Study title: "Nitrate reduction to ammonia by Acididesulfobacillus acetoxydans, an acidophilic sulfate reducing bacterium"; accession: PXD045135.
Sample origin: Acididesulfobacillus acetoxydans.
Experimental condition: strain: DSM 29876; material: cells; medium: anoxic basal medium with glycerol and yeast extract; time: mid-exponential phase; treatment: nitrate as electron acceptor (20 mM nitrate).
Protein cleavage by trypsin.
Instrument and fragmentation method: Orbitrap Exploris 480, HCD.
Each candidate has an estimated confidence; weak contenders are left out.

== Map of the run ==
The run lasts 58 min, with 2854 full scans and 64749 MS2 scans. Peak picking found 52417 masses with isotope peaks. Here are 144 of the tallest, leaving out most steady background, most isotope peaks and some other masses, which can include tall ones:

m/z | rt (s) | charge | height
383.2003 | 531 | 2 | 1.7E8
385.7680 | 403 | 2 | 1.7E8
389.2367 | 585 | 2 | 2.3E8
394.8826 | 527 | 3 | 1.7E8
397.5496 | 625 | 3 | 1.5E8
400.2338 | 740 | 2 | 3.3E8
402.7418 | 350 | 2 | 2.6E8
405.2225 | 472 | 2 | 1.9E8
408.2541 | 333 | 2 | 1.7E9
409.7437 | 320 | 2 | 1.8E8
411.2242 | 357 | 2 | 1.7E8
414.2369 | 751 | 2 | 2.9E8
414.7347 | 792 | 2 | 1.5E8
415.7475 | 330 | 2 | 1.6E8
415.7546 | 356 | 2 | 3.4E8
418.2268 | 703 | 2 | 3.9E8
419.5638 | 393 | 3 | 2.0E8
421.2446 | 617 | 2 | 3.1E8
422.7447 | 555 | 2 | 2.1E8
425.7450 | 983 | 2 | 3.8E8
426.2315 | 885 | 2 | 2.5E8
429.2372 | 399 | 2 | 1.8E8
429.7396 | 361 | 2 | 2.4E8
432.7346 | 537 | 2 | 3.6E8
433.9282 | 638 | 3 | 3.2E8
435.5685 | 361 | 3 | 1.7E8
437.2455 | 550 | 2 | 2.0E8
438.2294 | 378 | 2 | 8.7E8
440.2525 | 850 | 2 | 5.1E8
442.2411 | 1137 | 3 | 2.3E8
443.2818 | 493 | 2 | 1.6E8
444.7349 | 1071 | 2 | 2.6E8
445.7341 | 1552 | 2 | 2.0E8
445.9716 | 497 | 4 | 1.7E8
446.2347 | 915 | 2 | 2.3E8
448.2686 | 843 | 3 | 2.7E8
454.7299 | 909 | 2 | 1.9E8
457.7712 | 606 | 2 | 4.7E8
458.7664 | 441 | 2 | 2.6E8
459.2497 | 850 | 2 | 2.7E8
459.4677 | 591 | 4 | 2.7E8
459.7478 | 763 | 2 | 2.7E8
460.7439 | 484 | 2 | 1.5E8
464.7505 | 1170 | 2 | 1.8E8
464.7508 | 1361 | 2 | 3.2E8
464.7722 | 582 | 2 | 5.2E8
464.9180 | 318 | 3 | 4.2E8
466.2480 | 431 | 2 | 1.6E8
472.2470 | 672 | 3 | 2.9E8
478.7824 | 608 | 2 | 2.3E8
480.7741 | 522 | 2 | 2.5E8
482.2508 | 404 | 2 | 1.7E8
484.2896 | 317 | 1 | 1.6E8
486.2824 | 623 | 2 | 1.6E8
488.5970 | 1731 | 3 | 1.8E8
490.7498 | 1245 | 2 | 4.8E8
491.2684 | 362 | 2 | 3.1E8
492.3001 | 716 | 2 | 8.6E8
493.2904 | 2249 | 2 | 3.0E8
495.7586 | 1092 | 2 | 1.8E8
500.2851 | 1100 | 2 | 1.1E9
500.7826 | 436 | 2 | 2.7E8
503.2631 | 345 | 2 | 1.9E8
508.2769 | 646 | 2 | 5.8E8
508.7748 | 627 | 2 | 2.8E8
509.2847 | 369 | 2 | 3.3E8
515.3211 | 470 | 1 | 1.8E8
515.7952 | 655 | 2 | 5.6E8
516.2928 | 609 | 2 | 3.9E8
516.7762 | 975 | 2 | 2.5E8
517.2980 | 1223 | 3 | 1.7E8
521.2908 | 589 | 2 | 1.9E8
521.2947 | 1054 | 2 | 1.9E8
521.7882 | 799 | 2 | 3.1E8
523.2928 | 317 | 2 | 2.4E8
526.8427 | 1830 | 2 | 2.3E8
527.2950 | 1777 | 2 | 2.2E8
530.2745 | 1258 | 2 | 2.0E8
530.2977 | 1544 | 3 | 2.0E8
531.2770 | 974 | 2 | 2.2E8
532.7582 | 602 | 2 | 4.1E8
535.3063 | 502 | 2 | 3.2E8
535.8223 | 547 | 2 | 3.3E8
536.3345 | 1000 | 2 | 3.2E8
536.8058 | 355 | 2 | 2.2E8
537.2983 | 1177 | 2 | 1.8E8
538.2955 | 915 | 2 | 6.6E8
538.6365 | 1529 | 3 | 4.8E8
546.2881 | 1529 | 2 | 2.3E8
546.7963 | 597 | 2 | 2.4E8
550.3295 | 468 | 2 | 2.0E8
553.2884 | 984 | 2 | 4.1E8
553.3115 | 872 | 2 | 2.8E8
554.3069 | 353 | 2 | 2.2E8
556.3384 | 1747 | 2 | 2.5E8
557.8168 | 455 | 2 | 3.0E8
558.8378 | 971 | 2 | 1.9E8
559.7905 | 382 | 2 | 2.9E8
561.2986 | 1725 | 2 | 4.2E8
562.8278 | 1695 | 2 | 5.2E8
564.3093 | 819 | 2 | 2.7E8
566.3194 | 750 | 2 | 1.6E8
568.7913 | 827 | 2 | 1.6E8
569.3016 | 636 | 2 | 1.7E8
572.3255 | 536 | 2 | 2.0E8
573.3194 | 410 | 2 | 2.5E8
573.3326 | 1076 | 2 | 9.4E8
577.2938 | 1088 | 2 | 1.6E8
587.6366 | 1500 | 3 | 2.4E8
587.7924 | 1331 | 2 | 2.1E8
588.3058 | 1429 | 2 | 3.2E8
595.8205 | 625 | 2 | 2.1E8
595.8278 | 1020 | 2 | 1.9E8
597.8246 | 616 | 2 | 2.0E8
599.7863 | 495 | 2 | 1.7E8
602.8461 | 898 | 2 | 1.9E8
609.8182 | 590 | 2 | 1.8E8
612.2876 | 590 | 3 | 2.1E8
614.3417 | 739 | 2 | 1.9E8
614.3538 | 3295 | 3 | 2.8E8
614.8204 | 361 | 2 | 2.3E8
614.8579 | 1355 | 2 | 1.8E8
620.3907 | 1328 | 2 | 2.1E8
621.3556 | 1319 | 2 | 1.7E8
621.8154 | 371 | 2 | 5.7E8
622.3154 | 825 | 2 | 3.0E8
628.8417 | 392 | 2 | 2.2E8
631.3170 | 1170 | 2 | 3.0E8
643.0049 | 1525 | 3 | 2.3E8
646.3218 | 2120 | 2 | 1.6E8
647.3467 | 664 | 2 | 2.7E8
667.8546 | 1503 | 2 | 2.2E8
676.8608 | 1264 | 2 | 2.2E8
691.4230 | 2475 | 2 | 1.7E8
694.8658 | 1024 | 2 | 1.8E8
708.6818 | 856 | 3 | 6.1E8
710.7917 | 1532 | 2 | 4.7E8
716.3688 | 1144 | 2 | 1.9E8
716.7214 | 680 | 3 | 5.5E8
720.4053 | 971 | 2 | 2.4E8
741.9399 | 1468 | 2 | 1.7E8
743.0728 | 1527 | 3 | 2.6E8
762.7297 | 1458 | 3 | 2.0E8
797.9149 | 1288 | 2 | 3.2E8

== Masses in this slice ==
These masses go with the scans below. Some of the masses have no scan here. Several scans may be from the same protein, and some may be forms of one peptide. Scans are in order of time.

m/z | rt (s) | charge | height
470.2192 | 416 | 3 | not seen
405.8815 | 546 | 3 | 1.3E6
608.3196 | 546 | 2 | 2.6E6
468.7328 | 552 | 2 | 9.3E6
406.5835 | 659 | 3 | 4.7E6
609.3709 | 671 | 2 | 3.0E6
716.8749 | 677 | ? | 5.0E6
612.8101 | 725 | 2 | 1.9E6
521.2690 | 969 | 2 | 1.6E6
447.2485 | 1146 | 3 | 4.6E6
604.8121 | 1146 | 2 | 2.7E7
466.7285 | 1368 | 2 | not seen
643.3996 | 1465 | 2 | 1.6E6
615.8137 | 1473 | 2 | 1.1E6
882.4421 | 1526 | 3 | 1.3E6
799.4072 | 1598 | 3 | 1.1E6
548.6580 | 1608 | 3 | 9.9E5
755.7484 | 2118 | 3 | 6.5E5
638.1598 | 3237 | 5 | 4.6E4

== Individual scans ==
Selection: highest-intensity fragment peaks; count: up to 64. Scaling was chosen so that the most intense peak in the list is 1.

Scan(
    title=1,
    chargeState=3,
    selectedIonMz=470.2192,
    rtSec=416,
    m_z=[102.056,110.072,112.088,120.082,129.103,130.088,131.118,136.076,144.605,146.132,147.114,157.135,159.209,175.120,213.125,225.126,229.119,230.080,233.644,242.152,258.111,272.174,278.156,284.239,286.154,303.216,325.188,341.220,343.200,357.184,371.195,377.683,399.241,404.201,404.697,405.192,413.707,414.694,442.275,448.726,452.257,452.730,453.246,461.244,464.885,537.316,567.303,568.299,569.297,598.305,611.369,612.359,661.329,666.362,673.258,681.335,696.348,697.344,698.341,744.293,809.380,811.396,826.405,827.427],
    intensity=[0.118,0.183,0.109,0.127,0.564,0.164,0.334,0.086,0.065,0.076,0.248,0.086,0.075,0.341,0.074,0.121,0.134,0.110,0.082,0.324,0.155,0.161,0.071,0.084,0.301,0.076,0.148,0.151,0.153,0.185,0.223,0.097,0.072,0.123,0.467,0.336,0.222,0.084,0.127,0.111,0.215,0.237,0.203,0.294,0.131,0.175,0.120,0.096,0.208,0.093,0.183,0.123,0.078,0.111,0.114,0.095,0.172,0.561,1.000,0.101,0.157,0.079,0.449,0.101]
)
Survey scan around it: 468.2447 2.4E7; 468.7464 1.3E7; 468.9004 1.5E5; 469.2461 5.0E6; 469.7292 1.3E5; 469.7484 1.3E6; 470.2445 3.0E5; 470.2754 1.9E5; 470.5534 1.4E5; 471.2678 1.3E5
Peptide candidates: no confident match

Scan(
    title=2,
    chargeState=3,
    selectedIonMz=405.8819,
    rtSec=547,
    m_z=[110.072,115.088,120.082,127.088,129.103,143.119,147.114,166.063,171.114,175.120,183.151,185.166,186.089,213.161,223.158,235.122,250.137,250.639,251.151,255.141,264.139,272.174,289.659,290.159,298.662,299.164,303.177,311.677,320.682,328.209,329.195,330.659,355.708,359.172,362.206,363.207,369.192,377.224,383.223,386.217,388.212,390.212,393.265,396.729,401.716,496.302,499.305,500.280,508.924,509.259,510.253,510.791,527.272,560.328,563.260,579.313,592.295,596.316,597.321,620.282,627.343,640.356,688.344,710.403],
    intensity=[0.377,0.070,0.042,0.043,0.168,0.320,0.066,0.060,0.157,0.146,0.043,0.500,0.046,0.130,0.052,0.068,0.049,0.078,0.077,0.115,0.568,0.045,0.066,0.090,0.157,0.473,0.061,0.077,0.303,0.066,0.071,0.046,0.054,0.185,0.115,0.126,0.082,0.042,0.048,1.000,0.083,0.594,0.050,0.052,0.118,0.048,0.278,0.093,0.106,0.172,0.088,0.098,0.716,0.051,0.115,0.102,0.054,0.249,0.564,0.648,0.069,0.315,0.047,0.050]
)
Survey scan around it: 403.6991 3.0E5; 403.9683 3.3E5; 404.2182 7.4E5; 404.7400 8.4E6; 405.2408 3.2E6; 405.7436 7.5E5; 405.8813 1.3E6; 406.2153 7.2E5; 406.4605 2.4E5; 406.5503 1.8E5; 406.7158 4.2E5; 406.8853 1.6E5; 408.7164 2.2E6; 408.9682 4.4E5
Peptide candidates:
  GPVHDGGPLGGPR (0.99)
Source protein: Penicillin binding protein transpeptidase domain (DEACI_2550, A0A8S0X5R9)
Peak labels: immonium H at 110.07, a2 at 127.09, y1 at 175.12, y2 at 272.17, y3 at 329.20, b8^2+ at 359.17, y4-NH3 at 369.19, y4 at 386.22, y5 at 499.31, b6 at 563.26, b7 at 620.28, y8 at 710.40

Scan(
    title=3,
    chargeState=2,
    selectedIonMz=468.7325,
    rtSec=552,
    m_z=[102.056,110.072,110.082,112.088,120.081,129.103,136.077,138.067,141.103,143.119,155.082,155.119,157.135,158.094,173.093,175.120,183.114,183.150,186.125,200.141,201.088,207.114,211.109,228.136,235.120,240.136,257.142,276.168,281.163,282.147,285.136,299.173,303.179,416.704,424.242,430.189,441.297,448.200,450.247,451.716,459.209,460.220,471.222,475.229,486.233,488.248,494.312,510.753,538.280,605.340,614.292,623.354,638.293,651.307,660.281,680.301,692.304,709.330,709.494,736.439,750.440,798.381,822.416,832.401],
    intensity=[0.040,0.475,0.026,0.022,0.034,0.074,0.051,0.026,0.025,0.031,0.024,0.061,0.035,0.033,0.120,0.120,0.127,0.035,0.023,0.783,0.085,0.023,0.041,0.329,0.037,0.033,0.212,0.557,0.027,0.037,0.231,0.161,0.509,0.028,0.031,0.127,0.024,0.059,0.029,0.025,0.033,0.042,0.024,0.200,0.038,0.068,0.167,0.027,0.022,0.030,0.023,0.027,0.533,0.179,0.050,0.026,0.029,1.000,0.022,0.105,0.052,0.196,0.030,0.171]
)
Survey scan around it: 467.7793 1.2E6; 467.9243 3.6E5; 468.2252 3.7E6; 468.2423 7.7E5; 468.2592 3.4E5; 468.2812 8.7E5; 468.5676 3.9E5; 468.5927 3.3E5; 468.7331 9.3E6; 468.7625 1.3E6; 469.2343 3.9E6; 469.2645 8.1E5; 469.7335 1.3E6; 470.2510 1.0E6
Peptide candidates:
  NLAYGDQR (0.99)
Source protein: ABC transporter (DEACI_1617, A0A8S0WN26)
Peak labels: immonium R-NH3 at 112.09, immonium Y at 136.08, y1-NH3 at 158.09, y1 at 175.12, a2 at 200.14, b2-NH3 at 211.11, b2 at 228.14, b3-H2O at 281.16, b3-NH3 at 282.15, b3 at 299.17, y2 at 303.18, p-NH3^2+ at 460.22, y4 at 475.23, y5 at 638.29, y6-NH3 at 692.30, y6 at 709.33, y7 at 822.42
Probably co-isolated: HFYPDTR/2 at m/z 468.22, with y2 at 276.17, b2 at 285.14, b3 at 448.20, y4 at 488.25, b5 at 660.28, y6 at 798.38

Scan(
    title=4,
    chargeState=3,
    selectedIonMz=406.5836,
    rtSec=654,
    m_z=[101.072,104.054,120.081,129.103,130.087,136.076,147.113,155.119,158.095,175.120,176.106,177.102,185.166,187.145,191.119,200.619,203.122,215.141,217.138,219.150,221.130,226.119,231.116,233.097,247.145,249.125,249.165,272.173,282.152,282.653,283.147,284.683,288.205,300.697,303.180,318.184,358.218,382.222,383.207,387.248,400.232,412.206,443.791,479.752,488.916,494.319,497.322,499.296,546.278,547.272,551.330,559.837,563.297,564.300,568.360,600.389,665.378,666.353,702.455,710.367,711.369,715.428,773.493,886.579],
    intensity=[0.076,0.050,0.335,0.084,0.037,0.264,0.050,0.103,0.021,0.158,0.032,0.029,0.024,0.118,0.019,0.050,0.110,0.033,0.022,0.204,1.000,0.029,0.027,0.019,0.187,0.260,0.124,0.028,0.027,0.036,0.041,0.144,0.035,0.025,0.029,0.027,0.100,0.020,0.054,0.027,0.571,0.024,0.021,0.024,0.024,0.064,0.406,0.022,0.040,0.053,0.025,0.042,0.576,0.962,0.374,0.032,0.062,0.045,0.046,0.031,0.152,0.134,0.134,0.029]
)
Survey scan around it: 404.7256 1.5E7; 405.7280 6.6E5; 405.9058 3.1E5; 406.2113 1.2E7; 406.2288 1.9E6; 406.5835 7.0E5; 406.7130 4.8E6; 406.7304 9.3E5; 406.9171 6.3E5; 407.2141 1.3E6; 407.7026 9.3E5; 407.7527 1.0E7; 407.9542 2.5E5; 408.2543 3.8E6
Peptide candidates:
  VMTIAGLKEKK (0.90)
Source protein: 3-methyl-2-oxobutanoate hydroxymethyltransferase (panB, A0A8S0VW86)
Peak labels: immonium M at 104.05, y1-H2O at 129.10, y1-NH3 at 130.09, y1 at 147.11, a2 at 203.12, b2 at 231.12, y7^2+ at 387.25, y8^2+ at 443.79, y9^2+ at 494.32, y10-NH3^2+ at 551.33, y10^2+ at 559.84, y6 at 702.46, y7 at 773.49, y8 at 886.58

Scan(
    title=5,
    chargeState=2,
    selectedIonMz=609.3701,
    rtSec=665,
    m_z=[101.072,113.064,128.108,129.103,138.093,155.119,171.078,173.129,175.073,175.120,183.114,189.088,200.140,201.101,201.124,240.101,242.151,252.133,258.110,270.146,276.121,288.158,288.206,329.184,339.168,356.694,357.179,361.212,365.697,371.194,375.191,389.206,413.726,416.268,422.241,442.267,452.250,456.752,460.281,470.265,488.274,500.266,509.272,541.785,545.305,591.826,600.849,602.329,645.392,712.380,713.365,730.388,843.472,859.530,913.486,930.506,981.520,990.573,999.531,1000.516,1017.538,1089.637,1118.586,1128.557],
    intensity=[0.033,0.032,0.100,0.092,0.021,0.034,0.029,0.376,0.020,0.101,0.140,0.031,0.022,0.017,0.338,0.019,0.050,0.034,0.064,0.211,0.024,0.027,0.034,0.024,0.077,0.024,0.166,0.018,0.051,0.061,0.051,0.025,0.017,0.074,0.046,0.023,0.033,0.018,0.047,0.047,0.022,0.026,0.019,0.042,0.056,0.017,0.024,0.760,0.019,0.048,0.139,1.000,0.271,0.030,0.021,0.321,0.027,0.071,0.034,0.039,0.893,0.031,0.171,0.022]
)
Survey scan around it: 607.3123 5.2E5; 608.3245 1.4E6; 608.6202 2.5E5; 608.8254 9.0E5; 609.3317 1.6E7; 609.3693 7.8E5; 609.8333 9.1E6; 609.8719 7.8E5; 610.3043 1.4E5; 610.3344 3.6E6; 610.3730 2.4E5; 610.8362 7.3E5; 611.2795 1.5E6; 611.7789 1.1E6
Peptide candidates:
  KVMTIAGLKEK (0.90)
Source protein: 3-methyl-2-oxobutanoate hydroxymethyltransferase (panB, A0A8S0VW86)
Peak labels: y1-H2O at 129.10, p-NH3^2+ at 600.85, y6 at 645.39, y8 at 859.53, y9 at 990.57, y10 at 1089.64
Probably co-isolated: VTSSIQGEQIR/2 at m/z 609.33, with y1 at 175.12, b2 at 201.12, b3 at 288.16, y2 at 288.21, b4 at 375.19, b5 at 488.27, y4 at 545.31, y5 at 602.33, y6 at 730.39, y7 at 843.47, y8 at 930.51, y9 at 1017.54, y10 at 1118.59

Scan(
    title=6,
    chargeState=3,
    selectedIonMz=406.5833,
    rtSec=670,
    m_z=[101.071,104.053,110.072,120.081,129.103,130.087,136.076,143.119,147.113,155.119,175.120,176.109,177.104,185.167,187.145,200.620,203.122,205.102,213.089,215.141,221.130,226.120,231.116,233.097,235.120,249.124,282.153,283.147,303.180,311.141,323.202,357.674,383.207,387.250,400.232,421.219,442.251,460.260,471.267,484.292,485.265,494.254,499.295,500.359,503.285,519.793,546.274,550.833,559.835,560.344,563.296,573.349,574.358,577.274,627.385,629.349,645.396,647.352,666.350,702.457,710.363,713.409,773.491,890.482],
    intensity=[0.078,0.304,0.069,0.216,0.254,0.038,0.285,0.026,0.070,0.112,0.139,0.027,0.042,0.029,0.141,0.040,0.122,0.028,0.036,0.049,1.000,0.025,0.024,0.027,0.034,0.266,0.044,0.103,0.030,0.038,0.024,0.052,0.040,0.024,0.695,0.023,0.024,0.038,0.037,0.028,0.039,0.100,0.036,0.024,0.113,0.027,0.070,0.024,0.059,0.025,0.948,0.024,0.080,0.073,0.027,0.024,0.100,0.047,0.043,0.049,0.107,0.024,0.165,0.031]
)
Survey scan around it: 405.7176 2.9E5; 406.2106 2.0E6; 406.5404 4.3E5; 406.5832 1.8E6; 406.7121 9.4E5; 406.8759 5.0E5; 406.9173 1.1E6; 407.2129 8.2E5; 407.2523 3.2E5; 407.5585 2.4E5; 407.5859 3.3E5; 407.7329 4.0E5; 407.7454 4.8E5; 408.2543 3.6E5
Peptide candidates:
  KVMTIAGLKEK (0.70)
  VMTIAGLKEKK (0.20)
Source protein: 3-methyl-2-oxobutanoate hydroxymethyltransferase (panB, A0A8S0VW86), if the peptide is right
Peak labels, assuming the first: immonium M at 104.05, y1-H2O at 129.10, y1-NH3 at 130.09, y1 at 147.11, y6^2+ at 323.20, b4-H2O at 442.25, b4 at 460.26, b5 at 573.35, y5 at 574.36, y6-H2O at 627.39, y6 at 645.40

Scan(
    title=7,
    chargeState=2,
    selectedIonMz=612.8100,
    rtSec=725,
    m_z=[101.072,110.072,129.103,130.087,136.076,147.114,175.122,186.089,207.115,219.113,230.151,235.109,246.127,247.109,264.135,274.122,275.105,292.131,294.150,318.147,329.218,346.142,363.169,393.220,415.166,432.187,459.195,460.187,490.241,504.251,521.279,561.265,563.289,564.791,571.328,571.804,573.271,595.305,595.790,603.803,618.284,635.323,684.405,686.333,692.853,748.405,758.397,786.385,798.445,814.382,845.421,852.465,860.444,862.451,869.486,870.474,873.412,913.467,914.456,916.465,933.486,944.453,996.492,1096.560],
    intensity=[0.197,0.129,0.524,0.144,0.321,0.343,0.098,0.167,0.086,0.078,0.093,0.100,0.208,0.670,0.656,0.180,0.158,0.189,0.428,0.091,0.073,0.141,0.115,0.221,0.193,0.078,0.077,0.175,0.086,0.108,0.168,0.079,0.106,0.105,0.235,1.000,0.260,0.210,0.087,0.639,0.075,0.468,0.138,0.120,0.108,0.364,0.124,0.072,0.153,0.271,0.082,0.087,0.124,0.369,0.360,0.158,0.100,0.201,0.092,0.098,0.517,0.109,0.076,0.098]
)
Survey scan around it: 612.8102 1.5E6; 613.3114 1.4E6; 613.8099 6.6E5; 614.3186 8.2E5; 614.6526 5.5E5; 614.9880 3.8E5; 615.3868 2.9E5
Peptide candidates:
  QYANLNQVM(ox)K (0.99)
Source protein: 3-methyl-2-oxobutanoate hydroxymethyltransferase (panB, A0A8S0VW86)
Peak labels: a1 at 101.07, y1-H2O at 129.10, y1-NH3 at 130.09, immonium Y at 136.08, y1 at 147.11, AN internal at 186.09, YA-CO internal at 207.12, y2-CH4SO at 230.15, YA internal at 235.11, a2 at 264.14, b2-H2O at 274.12, b2-NH3 at 275.11, b2 at 292.13, y2 at 294.15, y3-CH4SO at 329.22, b3-NH3 at 346.14, b3 at 363.17, y3 at 393.22, b4-NH3 at 460.19, y4-NH3 at 504.25, y4 at 521.28, y5-CH4SO at 571.33, b5-NH3 at 573.27, p-H2O^2+ at 603.80, y5 at 635.32, y6-CH4SO at 684.41, b6-H2O at 686.33, y6 at 748.41, b7-H2O at 814.38, y7-NH3 at 845.42, y7 at 862.45, y8-CH4SO at 869.49, b8-H2O at 913.47, y8-NH3 at 916.47, y8 at 933.49, y9 at 1096.56

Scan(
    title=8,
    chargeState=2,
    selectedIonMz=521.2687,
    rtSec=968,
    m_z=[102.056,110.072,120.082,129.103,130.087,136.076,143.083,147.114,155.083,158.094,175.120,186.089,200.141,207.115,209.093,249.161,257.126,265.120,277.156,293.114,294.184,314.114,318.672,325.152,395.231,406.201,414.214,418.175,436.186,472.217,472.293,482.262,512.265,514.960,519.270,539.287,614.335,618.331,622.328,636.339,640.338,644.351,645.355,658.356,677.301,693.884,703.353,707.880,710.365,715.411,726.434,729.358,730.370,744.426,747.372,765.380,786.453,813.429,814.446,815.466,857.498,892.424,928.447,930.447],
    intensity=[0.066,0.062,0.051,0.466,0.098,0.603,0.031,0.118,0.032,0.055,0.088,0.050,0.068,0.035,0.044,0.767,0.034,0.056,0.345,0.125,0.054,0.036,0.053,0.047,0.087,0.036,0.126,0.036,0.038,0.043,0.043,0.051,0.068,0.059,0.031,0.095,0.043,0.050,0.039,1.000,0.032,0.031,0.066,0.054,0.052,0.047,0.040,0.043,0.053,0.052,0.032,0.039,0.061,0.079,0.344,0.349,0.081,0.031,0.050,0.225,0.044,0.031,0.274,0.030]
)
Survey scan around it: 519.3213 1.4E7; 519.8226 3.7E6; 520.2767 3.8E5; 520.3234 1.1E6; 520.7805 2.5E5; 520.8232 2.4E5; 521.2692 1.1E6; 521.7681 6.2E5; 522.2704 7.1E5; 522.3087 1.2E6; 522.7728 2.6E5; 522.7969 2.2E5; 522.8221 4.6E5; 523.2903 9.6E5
Peptide candidates:
  IYEPGSTFK (0.99)
Source protein: Penicillin binding protein transpeptidase domain (DEACI_2550, A0A8S0X5R9)
Peak labels: immonium E at 102.06, immonium F at 120.08, y1-H2O at 129.10, y1-NH3 at 130.09, immonium Y at 136.08, y1 at 147.11, PG internal at 155.08, a2 at 249.16, YE-CO internal at 265.12, b2 at 277.16, YE internal at 293.11, y2 at 294.18, y6^2+ at 318.67, y3 at 395.23, b3 at 406.20, y4 at 482.26, p-H2O^2+ at 512.27, y5 at 539.29, y6-H2O at 618.33, y6 at 636.34, y7-H2O at 747.37, y7 at 765.38, y8 at 928.45

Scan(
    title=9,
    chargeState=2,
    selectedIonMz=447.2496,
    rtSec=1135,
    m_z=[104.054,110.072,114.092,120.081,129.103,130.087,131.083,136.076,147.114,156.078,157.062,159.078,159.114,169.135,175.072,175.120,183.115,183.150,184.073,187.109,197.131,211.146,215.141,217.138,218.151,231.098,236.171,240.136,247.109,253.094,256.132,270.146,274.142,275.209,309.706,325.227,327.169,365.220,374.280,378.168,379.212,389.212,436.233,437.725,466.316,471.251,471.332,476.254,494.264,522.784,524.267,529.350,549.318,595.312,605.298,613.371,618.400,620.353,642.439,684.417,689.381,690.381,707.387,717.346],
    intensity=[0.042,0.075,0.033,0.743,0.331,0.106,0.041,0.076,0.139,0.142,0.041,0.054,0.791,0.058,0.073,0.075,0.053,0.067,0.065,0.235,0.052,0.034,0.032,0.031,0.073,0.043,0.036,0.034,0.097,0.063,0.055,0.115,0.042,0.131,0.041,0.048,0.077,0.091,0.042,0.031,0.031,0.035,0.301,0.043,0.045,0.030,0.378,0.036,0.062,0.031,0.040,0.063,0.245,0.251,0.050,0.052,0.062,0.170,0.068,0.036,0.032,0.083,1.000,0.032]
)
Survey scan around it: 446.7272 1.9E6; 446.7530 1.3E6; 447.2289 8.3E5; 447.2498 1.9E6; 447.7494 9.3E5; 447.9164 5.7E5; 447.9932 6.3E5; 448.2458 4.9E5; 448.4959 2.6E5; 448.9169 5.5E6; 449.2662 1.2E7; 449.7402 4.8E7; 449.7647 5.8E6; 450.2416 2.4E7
Peptide candidates:
  SVSALGGFR (0.99)
Source protein: 3-methyl-2-oxobutanoate hydroxymethyltransferase (panB, A0A8S0VW86)
Peak labels: immonium F at 120.08, SA-CO internal at 131.08, SA internal at 159.08, a2 at 159.11, y1 at 175.12, b2 at 187.11, b3-H2O at 256.13, b3 at 274.14, b4-H2O at 327.17, y3 at 379.21, y4 at 436.23, y5 at 549.32, y6 at 620.35, y7-H2O at 689.38, y7 at 707.39

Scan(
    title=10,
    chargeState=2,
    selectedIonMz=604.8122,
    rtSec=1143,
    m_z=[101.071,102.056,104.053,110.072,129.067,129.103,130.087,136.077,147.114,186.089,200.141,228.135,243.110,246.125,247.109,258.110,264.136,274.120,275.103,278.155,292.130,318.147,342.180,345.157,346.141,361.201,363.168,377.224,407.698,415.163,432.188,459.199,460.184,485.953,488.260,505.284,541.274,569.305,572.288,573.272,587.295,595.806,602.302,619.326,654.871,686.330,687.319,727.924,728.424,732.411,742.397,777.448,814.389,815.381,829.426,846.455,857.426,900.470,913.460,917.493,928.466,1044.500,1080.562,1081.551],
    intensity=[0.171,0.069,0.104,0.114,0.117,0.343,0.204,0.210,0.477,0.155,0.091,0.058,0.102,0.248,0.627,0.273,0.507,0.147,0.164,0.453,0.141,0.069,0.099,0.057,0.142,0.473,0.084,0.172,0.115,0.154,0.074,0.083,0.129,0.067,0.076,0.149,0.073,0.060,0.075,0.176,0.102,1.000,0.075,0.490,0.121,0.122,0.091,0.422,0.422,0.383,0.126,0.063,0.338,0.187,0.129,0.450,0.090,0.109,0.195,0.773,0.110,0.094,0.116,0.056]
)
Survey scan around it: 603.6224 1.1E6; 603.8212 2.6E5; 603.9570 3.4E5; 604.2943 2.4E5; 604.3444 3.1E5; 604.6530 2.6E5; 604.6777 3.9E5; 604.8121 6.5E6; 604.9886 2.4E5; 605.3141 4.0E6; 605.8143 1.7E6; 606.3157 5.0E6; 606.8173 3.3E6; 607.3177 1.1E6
Against scan 7, the neutral mass is about 16.00 Da lighter. The peaks in common include scan 7's b2, b3 and y1. Shifted by that mass: scan 7's y2 to 278.16, y3 to 377.22, y4 to 505.28, y5 to 619.33, y6 to 732.41.
Peptide candidates:
  QYANLNQVMK (0.99)
Source protein: 3-methyl-2-oxobutanoate hydroxymethyltransferase (panB, A0A8S0VW86)
Peak labels: a1 at 101.07, immonium M at 104.05, y1-H2O at 129.10, y1-NH3 at 130.09, immonium Y at 136.08, y1 at 147.11, AN internal at 186.09, NL-CO internal at 200.14, NL internal at 228.14, NQ internal at 243.11, a2 at 264.14, b2-H2O at 274.12, b2-NH3 at 275.10, y2 at 278.16, b2 at 292.13, NLN internal at 342.18, b3-H2O at 345.16, b3-NH3 at 346.14, b3 at 363.17, y3 at 377.22, b4-H2O at 459.20, b4-NH3 at 460.18, y4-NH3 at 488.26, y4 at 505.28, b5-H2O at 572.29, b5-NH3 at 573.27, p-H2O^2+ at 595.81, y5-NH3 at 602.30, y5 at 619.33, b6-H2O at 686.33, b6-NH3 at 687.32, y6 at 732.41, b7-H2O at 814.39, y7-NH3 at 829.43, y7 at 846.46, y8-NH3 at 900.47, b8-H2O at 913.46, y8 at 917.49, b9-H2O at 1044.50, y9 at 1080.56

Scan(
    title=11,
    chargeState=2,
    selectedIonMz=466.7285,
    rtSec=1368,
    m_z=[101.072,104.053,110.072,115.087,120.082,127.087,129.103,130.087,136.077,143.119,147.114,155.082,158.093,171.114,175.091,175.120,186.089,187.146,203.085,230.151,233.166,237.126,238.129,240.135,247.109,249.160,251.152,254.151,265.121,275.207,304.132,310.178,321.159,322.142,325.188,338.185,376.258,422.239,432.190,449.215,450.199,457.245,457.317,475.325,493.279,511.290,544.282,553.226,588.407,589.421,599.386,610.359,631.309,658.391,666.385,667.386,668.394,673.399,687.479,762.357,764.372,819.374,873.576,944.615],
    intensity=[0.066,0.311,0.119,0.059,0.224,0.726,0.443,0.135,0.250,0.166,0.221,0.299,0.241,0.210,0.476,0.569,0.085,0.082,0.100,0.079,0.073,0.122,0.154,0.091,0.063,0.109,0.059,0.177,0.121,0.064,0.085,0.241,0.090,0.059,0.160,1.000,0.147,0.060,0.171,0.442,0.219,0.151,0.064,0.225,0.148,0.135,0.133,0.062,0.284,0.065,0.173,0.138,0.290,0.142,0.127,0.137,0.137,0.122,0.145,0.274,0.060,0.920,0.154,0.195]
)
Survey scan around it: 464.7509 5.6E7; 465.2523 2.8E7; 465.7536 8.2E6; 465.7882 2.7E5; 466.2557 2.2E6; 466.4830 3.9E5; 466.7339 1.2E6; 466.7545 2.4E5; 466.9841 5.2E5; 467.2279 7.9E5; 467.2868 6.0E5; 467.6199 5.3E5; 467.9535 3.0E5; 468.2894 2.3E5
Peptide candidates:
  LGMSSFYK (0.90)
Source protein: Penicillin binding protein transpeptidase domain (DEACI_2550, A0A8S0X5R9)
Peak labels: immonium M at 104.05, immonium F at 120.08, y1-H2O at 129.10, y1-NH3 at 130.09, immonium Y at 136.08, a2 at 143.12, y1 at 147.11, b2 at 171.11, SSF-H2O internal at 304.13, y2 at 310.18, SSF internal at 322.14, y3 at 457.25, y4 at 544.28, y5 at 631.31, y6 at 762.36, y7 at 819.37
Probably co-isolated: AMPGVASVVLVTKK/3 at m/z 467.29, with b2 at 203.09, y2 at 275.21, y3 at 376.26, y4 at 475.33, y5 at 588.41, y6 at 687.48, y9 at 944.62

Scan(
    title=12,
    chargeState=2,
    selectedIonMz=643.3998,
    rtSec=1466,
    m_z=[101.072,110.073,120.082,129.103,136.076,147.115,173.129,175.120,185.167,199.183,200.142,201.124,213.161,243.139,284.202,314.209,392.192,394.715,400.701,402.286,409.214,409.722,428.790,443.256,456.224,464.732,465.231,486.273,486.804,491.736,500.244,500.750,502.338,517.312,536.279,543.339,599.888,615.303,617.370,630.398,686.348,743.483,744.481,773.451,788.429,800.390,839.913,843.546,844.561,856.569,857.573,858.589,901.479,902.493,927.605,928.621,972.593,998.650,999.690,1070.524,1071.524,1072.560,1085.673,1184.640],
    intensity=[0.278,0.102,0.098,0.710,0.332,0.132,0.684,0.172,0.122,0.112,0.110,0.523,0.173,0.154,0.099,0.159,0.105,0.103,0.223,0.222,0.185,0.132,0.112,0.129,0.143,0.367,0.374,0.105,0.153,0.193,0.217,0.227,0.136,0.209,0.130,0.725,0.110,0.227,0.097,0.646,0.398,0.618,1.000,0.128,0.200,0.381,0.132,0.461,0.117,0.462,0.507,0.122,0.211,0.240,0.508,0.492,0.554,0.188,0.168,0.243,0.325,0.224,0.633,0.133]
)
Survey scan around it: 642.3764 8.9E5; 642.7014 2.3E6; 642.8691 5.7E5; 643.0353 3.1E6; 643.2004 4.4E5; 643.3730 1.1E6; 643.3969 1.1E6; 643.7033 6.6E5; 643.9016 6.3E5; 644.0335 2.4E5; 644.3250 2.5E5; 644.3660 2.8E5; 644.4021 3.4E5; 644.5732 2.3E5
Peptide candidates:
  SILEVNKLTLR (0.99)
Source protein: ABC transporter (DEACI_1617, A0A8S0WN26)
Peak labels: a2 at 173.13, y1 at 175.12, b2 at 201.12, b3 at 314.21, b4 at 443.26, y8^2+ at 486.80, y4 at 502.34, y9^2+ at 543.34, y10^2+ at 599.89, y6 at 744.48, y7 at 843.55, y8 at 972.59, y9 at 1085.67
Probably co-isolated: LRSEEANQAALLLDRVK/3 at m/z 642.70, with y1 at 147.12, y3 at 402.29, b4 at 486.27, y4 at 517.31, y5 at 630.40, b6 at 686.35, y6 at 743.48, b7 at 800.39, y7 at 856.57, y8 at 927.61, b10 at 1070.52

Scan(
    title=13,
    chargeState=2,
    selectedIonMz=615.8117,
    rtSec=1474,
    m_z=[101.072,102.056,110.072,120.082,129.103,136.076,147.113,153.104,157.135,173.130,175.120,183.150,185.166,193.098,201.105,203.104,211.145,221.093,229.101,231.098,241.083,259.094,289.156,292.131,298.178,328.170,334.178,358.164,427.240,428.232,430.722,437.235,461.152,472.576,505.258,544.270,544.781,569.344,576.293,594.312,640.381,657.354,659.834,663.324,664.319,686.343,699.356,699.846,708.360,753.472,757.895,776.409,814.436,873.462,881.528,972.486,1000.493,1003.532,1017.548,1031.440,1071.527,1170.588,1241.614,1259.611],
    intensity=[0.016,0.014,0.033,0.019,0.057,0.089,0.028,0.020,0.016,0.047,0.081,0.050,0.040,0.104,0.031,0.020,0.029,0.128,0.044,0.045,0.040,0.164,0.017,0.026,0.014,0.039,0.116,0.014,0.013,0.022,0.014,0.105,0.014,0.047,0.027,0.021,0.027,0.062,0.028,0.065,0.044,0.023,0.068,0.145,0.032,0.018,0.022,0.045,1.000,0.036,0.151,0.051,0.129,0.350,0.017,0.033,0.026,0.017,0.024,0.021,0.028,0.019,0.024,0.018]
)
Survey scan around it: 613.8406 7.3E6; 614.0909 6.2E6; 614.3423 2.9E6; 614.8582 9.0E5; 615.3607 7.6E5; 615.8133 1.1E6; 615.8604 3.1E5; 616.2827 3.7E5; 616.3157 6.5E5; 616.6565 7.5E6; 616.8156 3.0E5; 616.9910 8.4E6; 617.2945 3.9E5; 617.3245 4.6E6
Peptide candidates:
  EEVPLSASWGR (0.99)
Source protein: Molybdopterin molybdenumtransferase (DEACI_1416, A0A8S0W2W8)
Peak labels: a1 at 102.06, y1 at 175.12, PL-CO internal at 183.15, PL internal at 211.15, a2 at 231.10, b2-H2O at 241.08, b2 at 259.09, PLS internal at 298.18, b3 at 358.16, y8-H2O^2+ at 428.23, y8^2+ at 437.24, y4 at 505.26, y5 at 576.29, y6 at 663.32, b7-H2O at 708.36, y7 at 776.41, y8 at 873.46

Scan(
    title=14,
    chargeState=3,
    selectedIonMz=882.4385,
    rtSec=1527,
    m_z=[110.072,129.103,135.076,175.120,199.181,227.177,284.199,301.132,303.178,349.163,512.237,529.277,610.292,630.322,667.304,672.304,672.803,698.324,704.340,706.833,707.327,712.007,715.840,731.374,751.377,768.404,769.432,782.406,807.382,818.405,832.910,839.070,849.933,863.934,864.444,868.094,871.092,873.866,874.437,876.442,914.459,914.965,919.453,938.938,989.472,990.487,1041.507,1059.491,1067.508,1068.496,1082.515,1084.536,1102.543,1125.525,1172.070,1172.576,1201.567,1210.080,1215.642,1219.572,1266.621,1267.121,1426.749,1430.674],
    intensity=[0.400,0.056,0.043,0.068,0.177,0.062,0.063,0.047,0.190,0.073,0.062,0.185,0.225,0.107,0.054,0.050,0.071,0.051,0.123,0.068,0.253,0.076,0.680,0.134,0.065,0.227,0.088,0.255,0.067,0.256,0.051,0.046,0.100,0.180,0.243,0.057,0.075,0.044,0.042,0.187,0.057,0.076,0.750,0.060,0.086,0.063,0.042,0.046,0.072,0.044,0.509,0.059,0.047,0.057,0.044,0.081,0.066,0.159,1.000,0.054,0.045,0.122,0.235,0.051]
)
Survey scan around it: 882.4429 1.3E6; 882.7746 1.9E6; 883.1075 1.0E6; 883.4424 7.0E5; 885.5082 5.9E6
Peptide candidates:
  ILGLDTRPSFDPNHYTSTTPEQR (0.99)
Source protein: Penicillin binding protein transpeptidase domain (DEACI_2550, A0A8S0X5R9)
Peak labels: immonium H at 110.07, y1 at 175.12, a2 at 199.18, b2 at 227.18, b3 at 284.20, HY internal at 301.13, y2 at 303.18, PNH internal at 349.16, y4 at 529.28, y10^2+ at 610.29, y5 at 630.32, y11^2+ at 667.30, y12-H2O^2+ at 706.83, y12-NH3^2+ at 707.33, y12^2+ at 715.84, y6 at 731.37, b14^2+ at 782.41, y7 at 818.41, b15^2+ at 863.93, p-H2O^3+ at 876.44, b16^2+ at 914.46, b16^2+ isotope at 914.97, y8 at 919.45, y16^2+ at 938.94, y18^2+ at 1067.51, y9 at 1082.52, b21^2+ at 1172.07, b21^2+ isotope at 1172.58, y10-H2O at 1201.57, y21^2+ at 1210.08, b11 at 1215.64, y10 at 1219.57, y22^2+ at 1266.62, y22^2+ isotope at 1267.12, b13 at 1426.75, y12 at 1430.67

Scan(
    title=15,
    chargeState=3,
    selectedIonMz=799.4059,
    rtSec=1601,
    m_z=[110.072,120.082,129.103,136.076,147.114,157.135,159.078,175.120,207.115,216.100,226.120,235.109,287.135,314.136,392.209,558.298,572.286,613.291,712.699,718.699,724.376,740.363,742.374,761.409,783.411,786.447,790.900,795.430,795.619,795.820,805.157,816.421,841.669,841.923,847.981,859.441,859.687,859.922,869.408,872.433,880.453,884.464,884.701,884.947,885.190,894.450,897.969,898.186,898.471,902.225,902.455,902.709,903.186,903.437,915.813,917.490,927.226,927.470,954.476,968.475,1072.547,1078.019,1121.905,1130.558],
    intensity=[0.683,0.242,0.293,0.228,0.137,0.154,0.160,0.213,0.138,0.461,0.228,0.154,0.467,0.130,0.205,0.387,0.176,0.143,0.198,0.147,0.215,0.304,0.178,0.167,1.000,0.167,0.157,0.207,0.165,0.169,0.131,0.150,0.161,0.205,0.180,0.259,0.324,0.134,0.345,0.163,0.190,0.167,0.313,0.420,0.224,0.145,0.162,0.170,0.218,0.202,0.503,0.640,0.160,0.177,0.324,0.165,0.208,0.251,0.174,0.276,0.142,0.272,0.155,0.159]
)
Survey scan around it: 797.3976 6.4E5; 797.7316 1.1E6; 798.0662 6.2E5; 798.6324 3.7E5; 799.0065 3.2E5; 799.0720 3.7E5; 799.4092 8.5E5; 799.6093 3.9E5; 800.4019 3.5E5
Peptide candidates:
  VGILSTGDEIVSPESEPQPAQSR (0.60)
Source protein: Molybdopterin molybdenumtransferase (DEACI_1416, A0A8S0W2W8), if the peptide is right
Peak labels: a2 at 129.10, y1 at 175.12, y7^2+ at 392.21, y5 at 558.30, y11^2+ at 613.29, y7 at 783.41, b9 at 872.43, y8-H2O at 894.45

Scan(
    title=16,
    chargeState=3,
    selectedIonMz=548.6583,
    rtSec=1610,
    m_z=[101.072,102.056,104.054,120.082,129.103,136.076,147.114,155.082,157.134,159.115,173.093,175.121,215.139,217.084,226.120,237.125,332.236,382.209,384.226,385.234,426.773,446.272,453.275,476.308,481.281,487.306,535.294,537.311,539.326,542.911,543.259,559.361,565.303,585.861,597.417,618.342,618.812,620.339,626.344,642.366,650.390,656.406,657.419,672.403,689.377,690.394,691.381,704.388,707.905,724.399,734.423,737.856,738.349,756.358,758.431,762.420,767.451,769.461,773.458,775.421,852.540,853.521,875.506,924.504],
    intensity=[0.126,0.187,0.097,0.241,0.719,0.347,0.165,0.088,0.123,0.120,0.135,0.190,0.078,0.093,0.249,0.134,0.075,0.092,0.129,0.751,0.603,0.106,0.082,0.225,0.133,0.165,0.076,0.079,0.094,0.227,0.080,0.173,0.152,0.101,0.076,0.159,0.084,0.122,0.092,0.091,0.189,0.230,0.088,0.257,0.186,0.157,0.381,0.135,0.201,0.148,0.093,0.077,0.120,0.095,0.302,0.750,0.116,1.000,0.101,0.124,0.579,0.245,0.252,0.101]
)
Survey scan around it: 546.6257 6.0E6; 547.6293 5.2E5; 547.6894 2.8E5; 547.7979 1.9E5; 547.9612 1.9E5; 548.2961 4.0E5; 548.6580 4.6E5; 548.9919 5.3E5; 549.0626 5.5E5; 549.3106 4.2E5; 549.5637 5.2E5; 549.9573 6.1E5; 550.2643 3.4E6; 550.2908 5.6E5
Peptide candidates:
  KGTGYLAAIPGINVAAK (0.90)
Source protein: Penicillin binding protein transpeptidase domain (DEACI_2550, A0A8S0X5R9)
Peak labels: y1-H2O at 129.10, immonium Y at 136.08, y1 at 147.11, PGIN internal at 382.21, GINV internal at 384.23, y8^2+ at 385.23, PGINV internal at 481.28, b6 at 620.34, y7 at 672.40, b7 at 691.38, a8 at 734.42, y16^2+ at 758.43, b8 at 762.42, y8 at 769.46, b9 at 875.51

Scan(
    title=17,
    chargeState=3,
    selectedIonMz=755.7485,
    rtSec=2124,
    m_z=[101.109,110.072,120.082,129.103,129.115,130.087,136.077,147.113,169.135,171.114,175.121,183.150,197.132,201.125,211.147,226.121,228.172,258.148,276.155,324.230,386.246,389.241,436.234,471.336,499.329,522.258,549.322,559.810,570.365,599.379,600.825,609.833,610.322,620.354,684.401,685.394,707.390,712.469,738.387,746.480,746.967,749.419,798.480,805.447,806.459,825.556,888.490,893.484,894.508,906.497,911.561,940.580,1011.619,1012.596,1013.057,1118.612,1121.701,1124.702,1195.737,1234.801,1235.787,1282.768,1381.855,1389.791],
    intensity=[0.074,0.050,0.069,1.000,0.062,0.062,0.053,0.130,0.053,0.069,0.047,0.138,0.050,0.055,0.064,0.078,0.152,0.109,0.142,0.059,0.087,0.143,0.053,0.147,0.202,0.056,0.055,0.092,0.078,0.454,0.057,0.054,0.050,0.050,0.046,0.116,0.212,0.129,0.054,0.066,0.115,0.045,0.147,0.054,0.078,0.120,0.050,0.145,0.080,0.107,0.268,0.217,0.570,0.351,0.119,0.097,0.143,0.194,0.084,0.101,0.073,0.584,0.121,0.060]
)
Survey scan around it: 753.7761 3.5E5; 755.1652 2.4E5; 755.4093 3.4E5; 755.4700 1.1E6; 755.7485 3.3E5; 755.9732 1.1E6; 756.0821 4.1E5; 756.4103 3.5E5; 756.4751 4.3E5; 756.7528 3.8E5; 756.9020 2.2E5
Compared with scan 9, the neutral mass is about 1371.74 Da heavier. The peaks in common include that scan's y1, y4, y5, y6 and y7.
Peptide candidates:
  AGIPVMGHIGLTPQSVSALGGFR (0.90)
Source protein: 3-methyl-2-oxobutanoate hydroxymethyltransferase (panB, A0A8S0VW86)
Peak labels: immonium H at 110.07, immonium F at 120.08, immonium R at 129.12, y1 at 175.12, y4 at 436.23, y5 at 549.32, y11^2+ at 559.81, y12^2+ at 610.32, y6 at 620.35, y7 at 707.39, y8 at 806.46, y9 at 893.48, b19-H2O^2+ at 906.50, y11 at 1118.61

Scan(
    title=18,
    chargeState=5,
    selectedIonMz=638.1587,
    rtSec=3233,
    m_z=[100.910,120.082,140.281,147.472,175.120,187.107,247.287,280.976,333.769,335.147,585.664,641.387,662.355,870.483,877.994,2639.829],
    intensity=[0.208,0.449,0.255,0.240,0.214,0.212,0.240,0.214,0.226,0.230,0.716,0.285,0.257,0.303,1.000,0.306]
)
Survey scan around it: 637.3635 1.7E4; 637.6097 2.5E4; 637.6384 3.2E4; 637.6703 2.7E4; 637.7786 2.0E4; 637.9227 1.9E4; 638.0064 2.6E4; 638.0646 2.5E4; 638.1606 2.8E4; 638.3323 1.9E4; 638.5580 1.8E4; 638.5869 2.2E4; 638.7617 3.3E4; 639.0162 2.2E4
Peptide candidates: unknown

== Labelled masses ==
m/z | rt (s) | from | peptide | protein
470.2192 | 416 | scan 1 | unknown | -
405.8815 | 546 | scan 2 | GPVHDGGPLGGPR | Penicillin binding protein transpeptidase domain (A0A8S0X5R9)
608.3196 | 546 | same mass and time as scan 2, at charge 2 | GPVHDGGPLGGPR | Penicillin binding protein transpeptidase domain (A0A8S0X5R9)
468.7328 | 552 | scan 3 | NLAYGDQR | ABC transporter (A0A8S0WN26)
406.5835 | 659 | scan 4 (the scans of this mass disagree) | VMTIAGLKEKK | panB
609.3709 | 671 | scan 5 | KVMTIAGLKEK | panB
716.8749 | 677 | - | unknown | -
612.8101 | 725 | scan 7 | QYANLNQVM(ox)K | panB
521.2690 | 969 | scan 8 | IYEPGSTFK | Penicillin binding protein transpeptidase domain (A0A8S0X5R9)
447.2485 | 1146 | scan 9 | SVSALGGFR | panB
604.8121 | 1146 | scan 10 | QYANLNQVMK | panB
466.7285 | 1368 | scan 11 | LGMSSFYK | Penicillin binding protein transpeptidase domain (A0A8S0X5R9)
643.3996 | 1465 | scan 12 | SILEVNKLTLR | ABC transporter (A0A8S0WN26)
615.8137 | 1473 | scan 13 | EEVPLSASWGR | Molybdopterin molybdenumtransferase (A0A8S0W2W8)
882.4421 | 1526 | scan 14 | ILGLDTRPSFDPNHYTSTTPEQR | Penicillin binding protein transpeptidase domain (A0A8S0X5R9)
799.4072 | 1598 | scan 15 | VGILSTGDEIVSPESEPQPAQSR (uncertain) | Molybdopterin molybdenumtransferase (A0A8S0W2W8), if the peptide is right
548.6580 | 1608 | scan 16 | KGTGYLAAIPGINVAAK | Penicillin binding protein transpeptidase domain (A0A8S0X5R9)
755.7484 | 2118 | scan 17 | AGIPVMGHIGLTPQSVSALGGFR | panB
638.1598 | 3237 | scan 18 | unknown | -

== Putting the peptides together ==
- Scans 2, 8, 11, 14 and 16: 5 peptides of Penicillin binding protein transpeptidase domain (DEACI_2550, A0A8S0X5R9). These scans cover residues 268-290, 298-306, 372-379, 489-505 and 550-562 of its 672 residues.
- Scans 3 and 12: 2 peptides of ABC transporter (DEACI_1617, A0A8S0WN26). These scans cover residues 2-12 and 151-158 of its 256 residues.
- Scans 4, 5, 7, 9, 10 and 17: 5 peptides of 3-methyl-2-oxobutanoate hydroxymethyltransferase (panB, A0A8S0VW86). These scans cover residues 12-23, 141-163 and 244-253 of its 299 residues. Scan 6 may belong here too.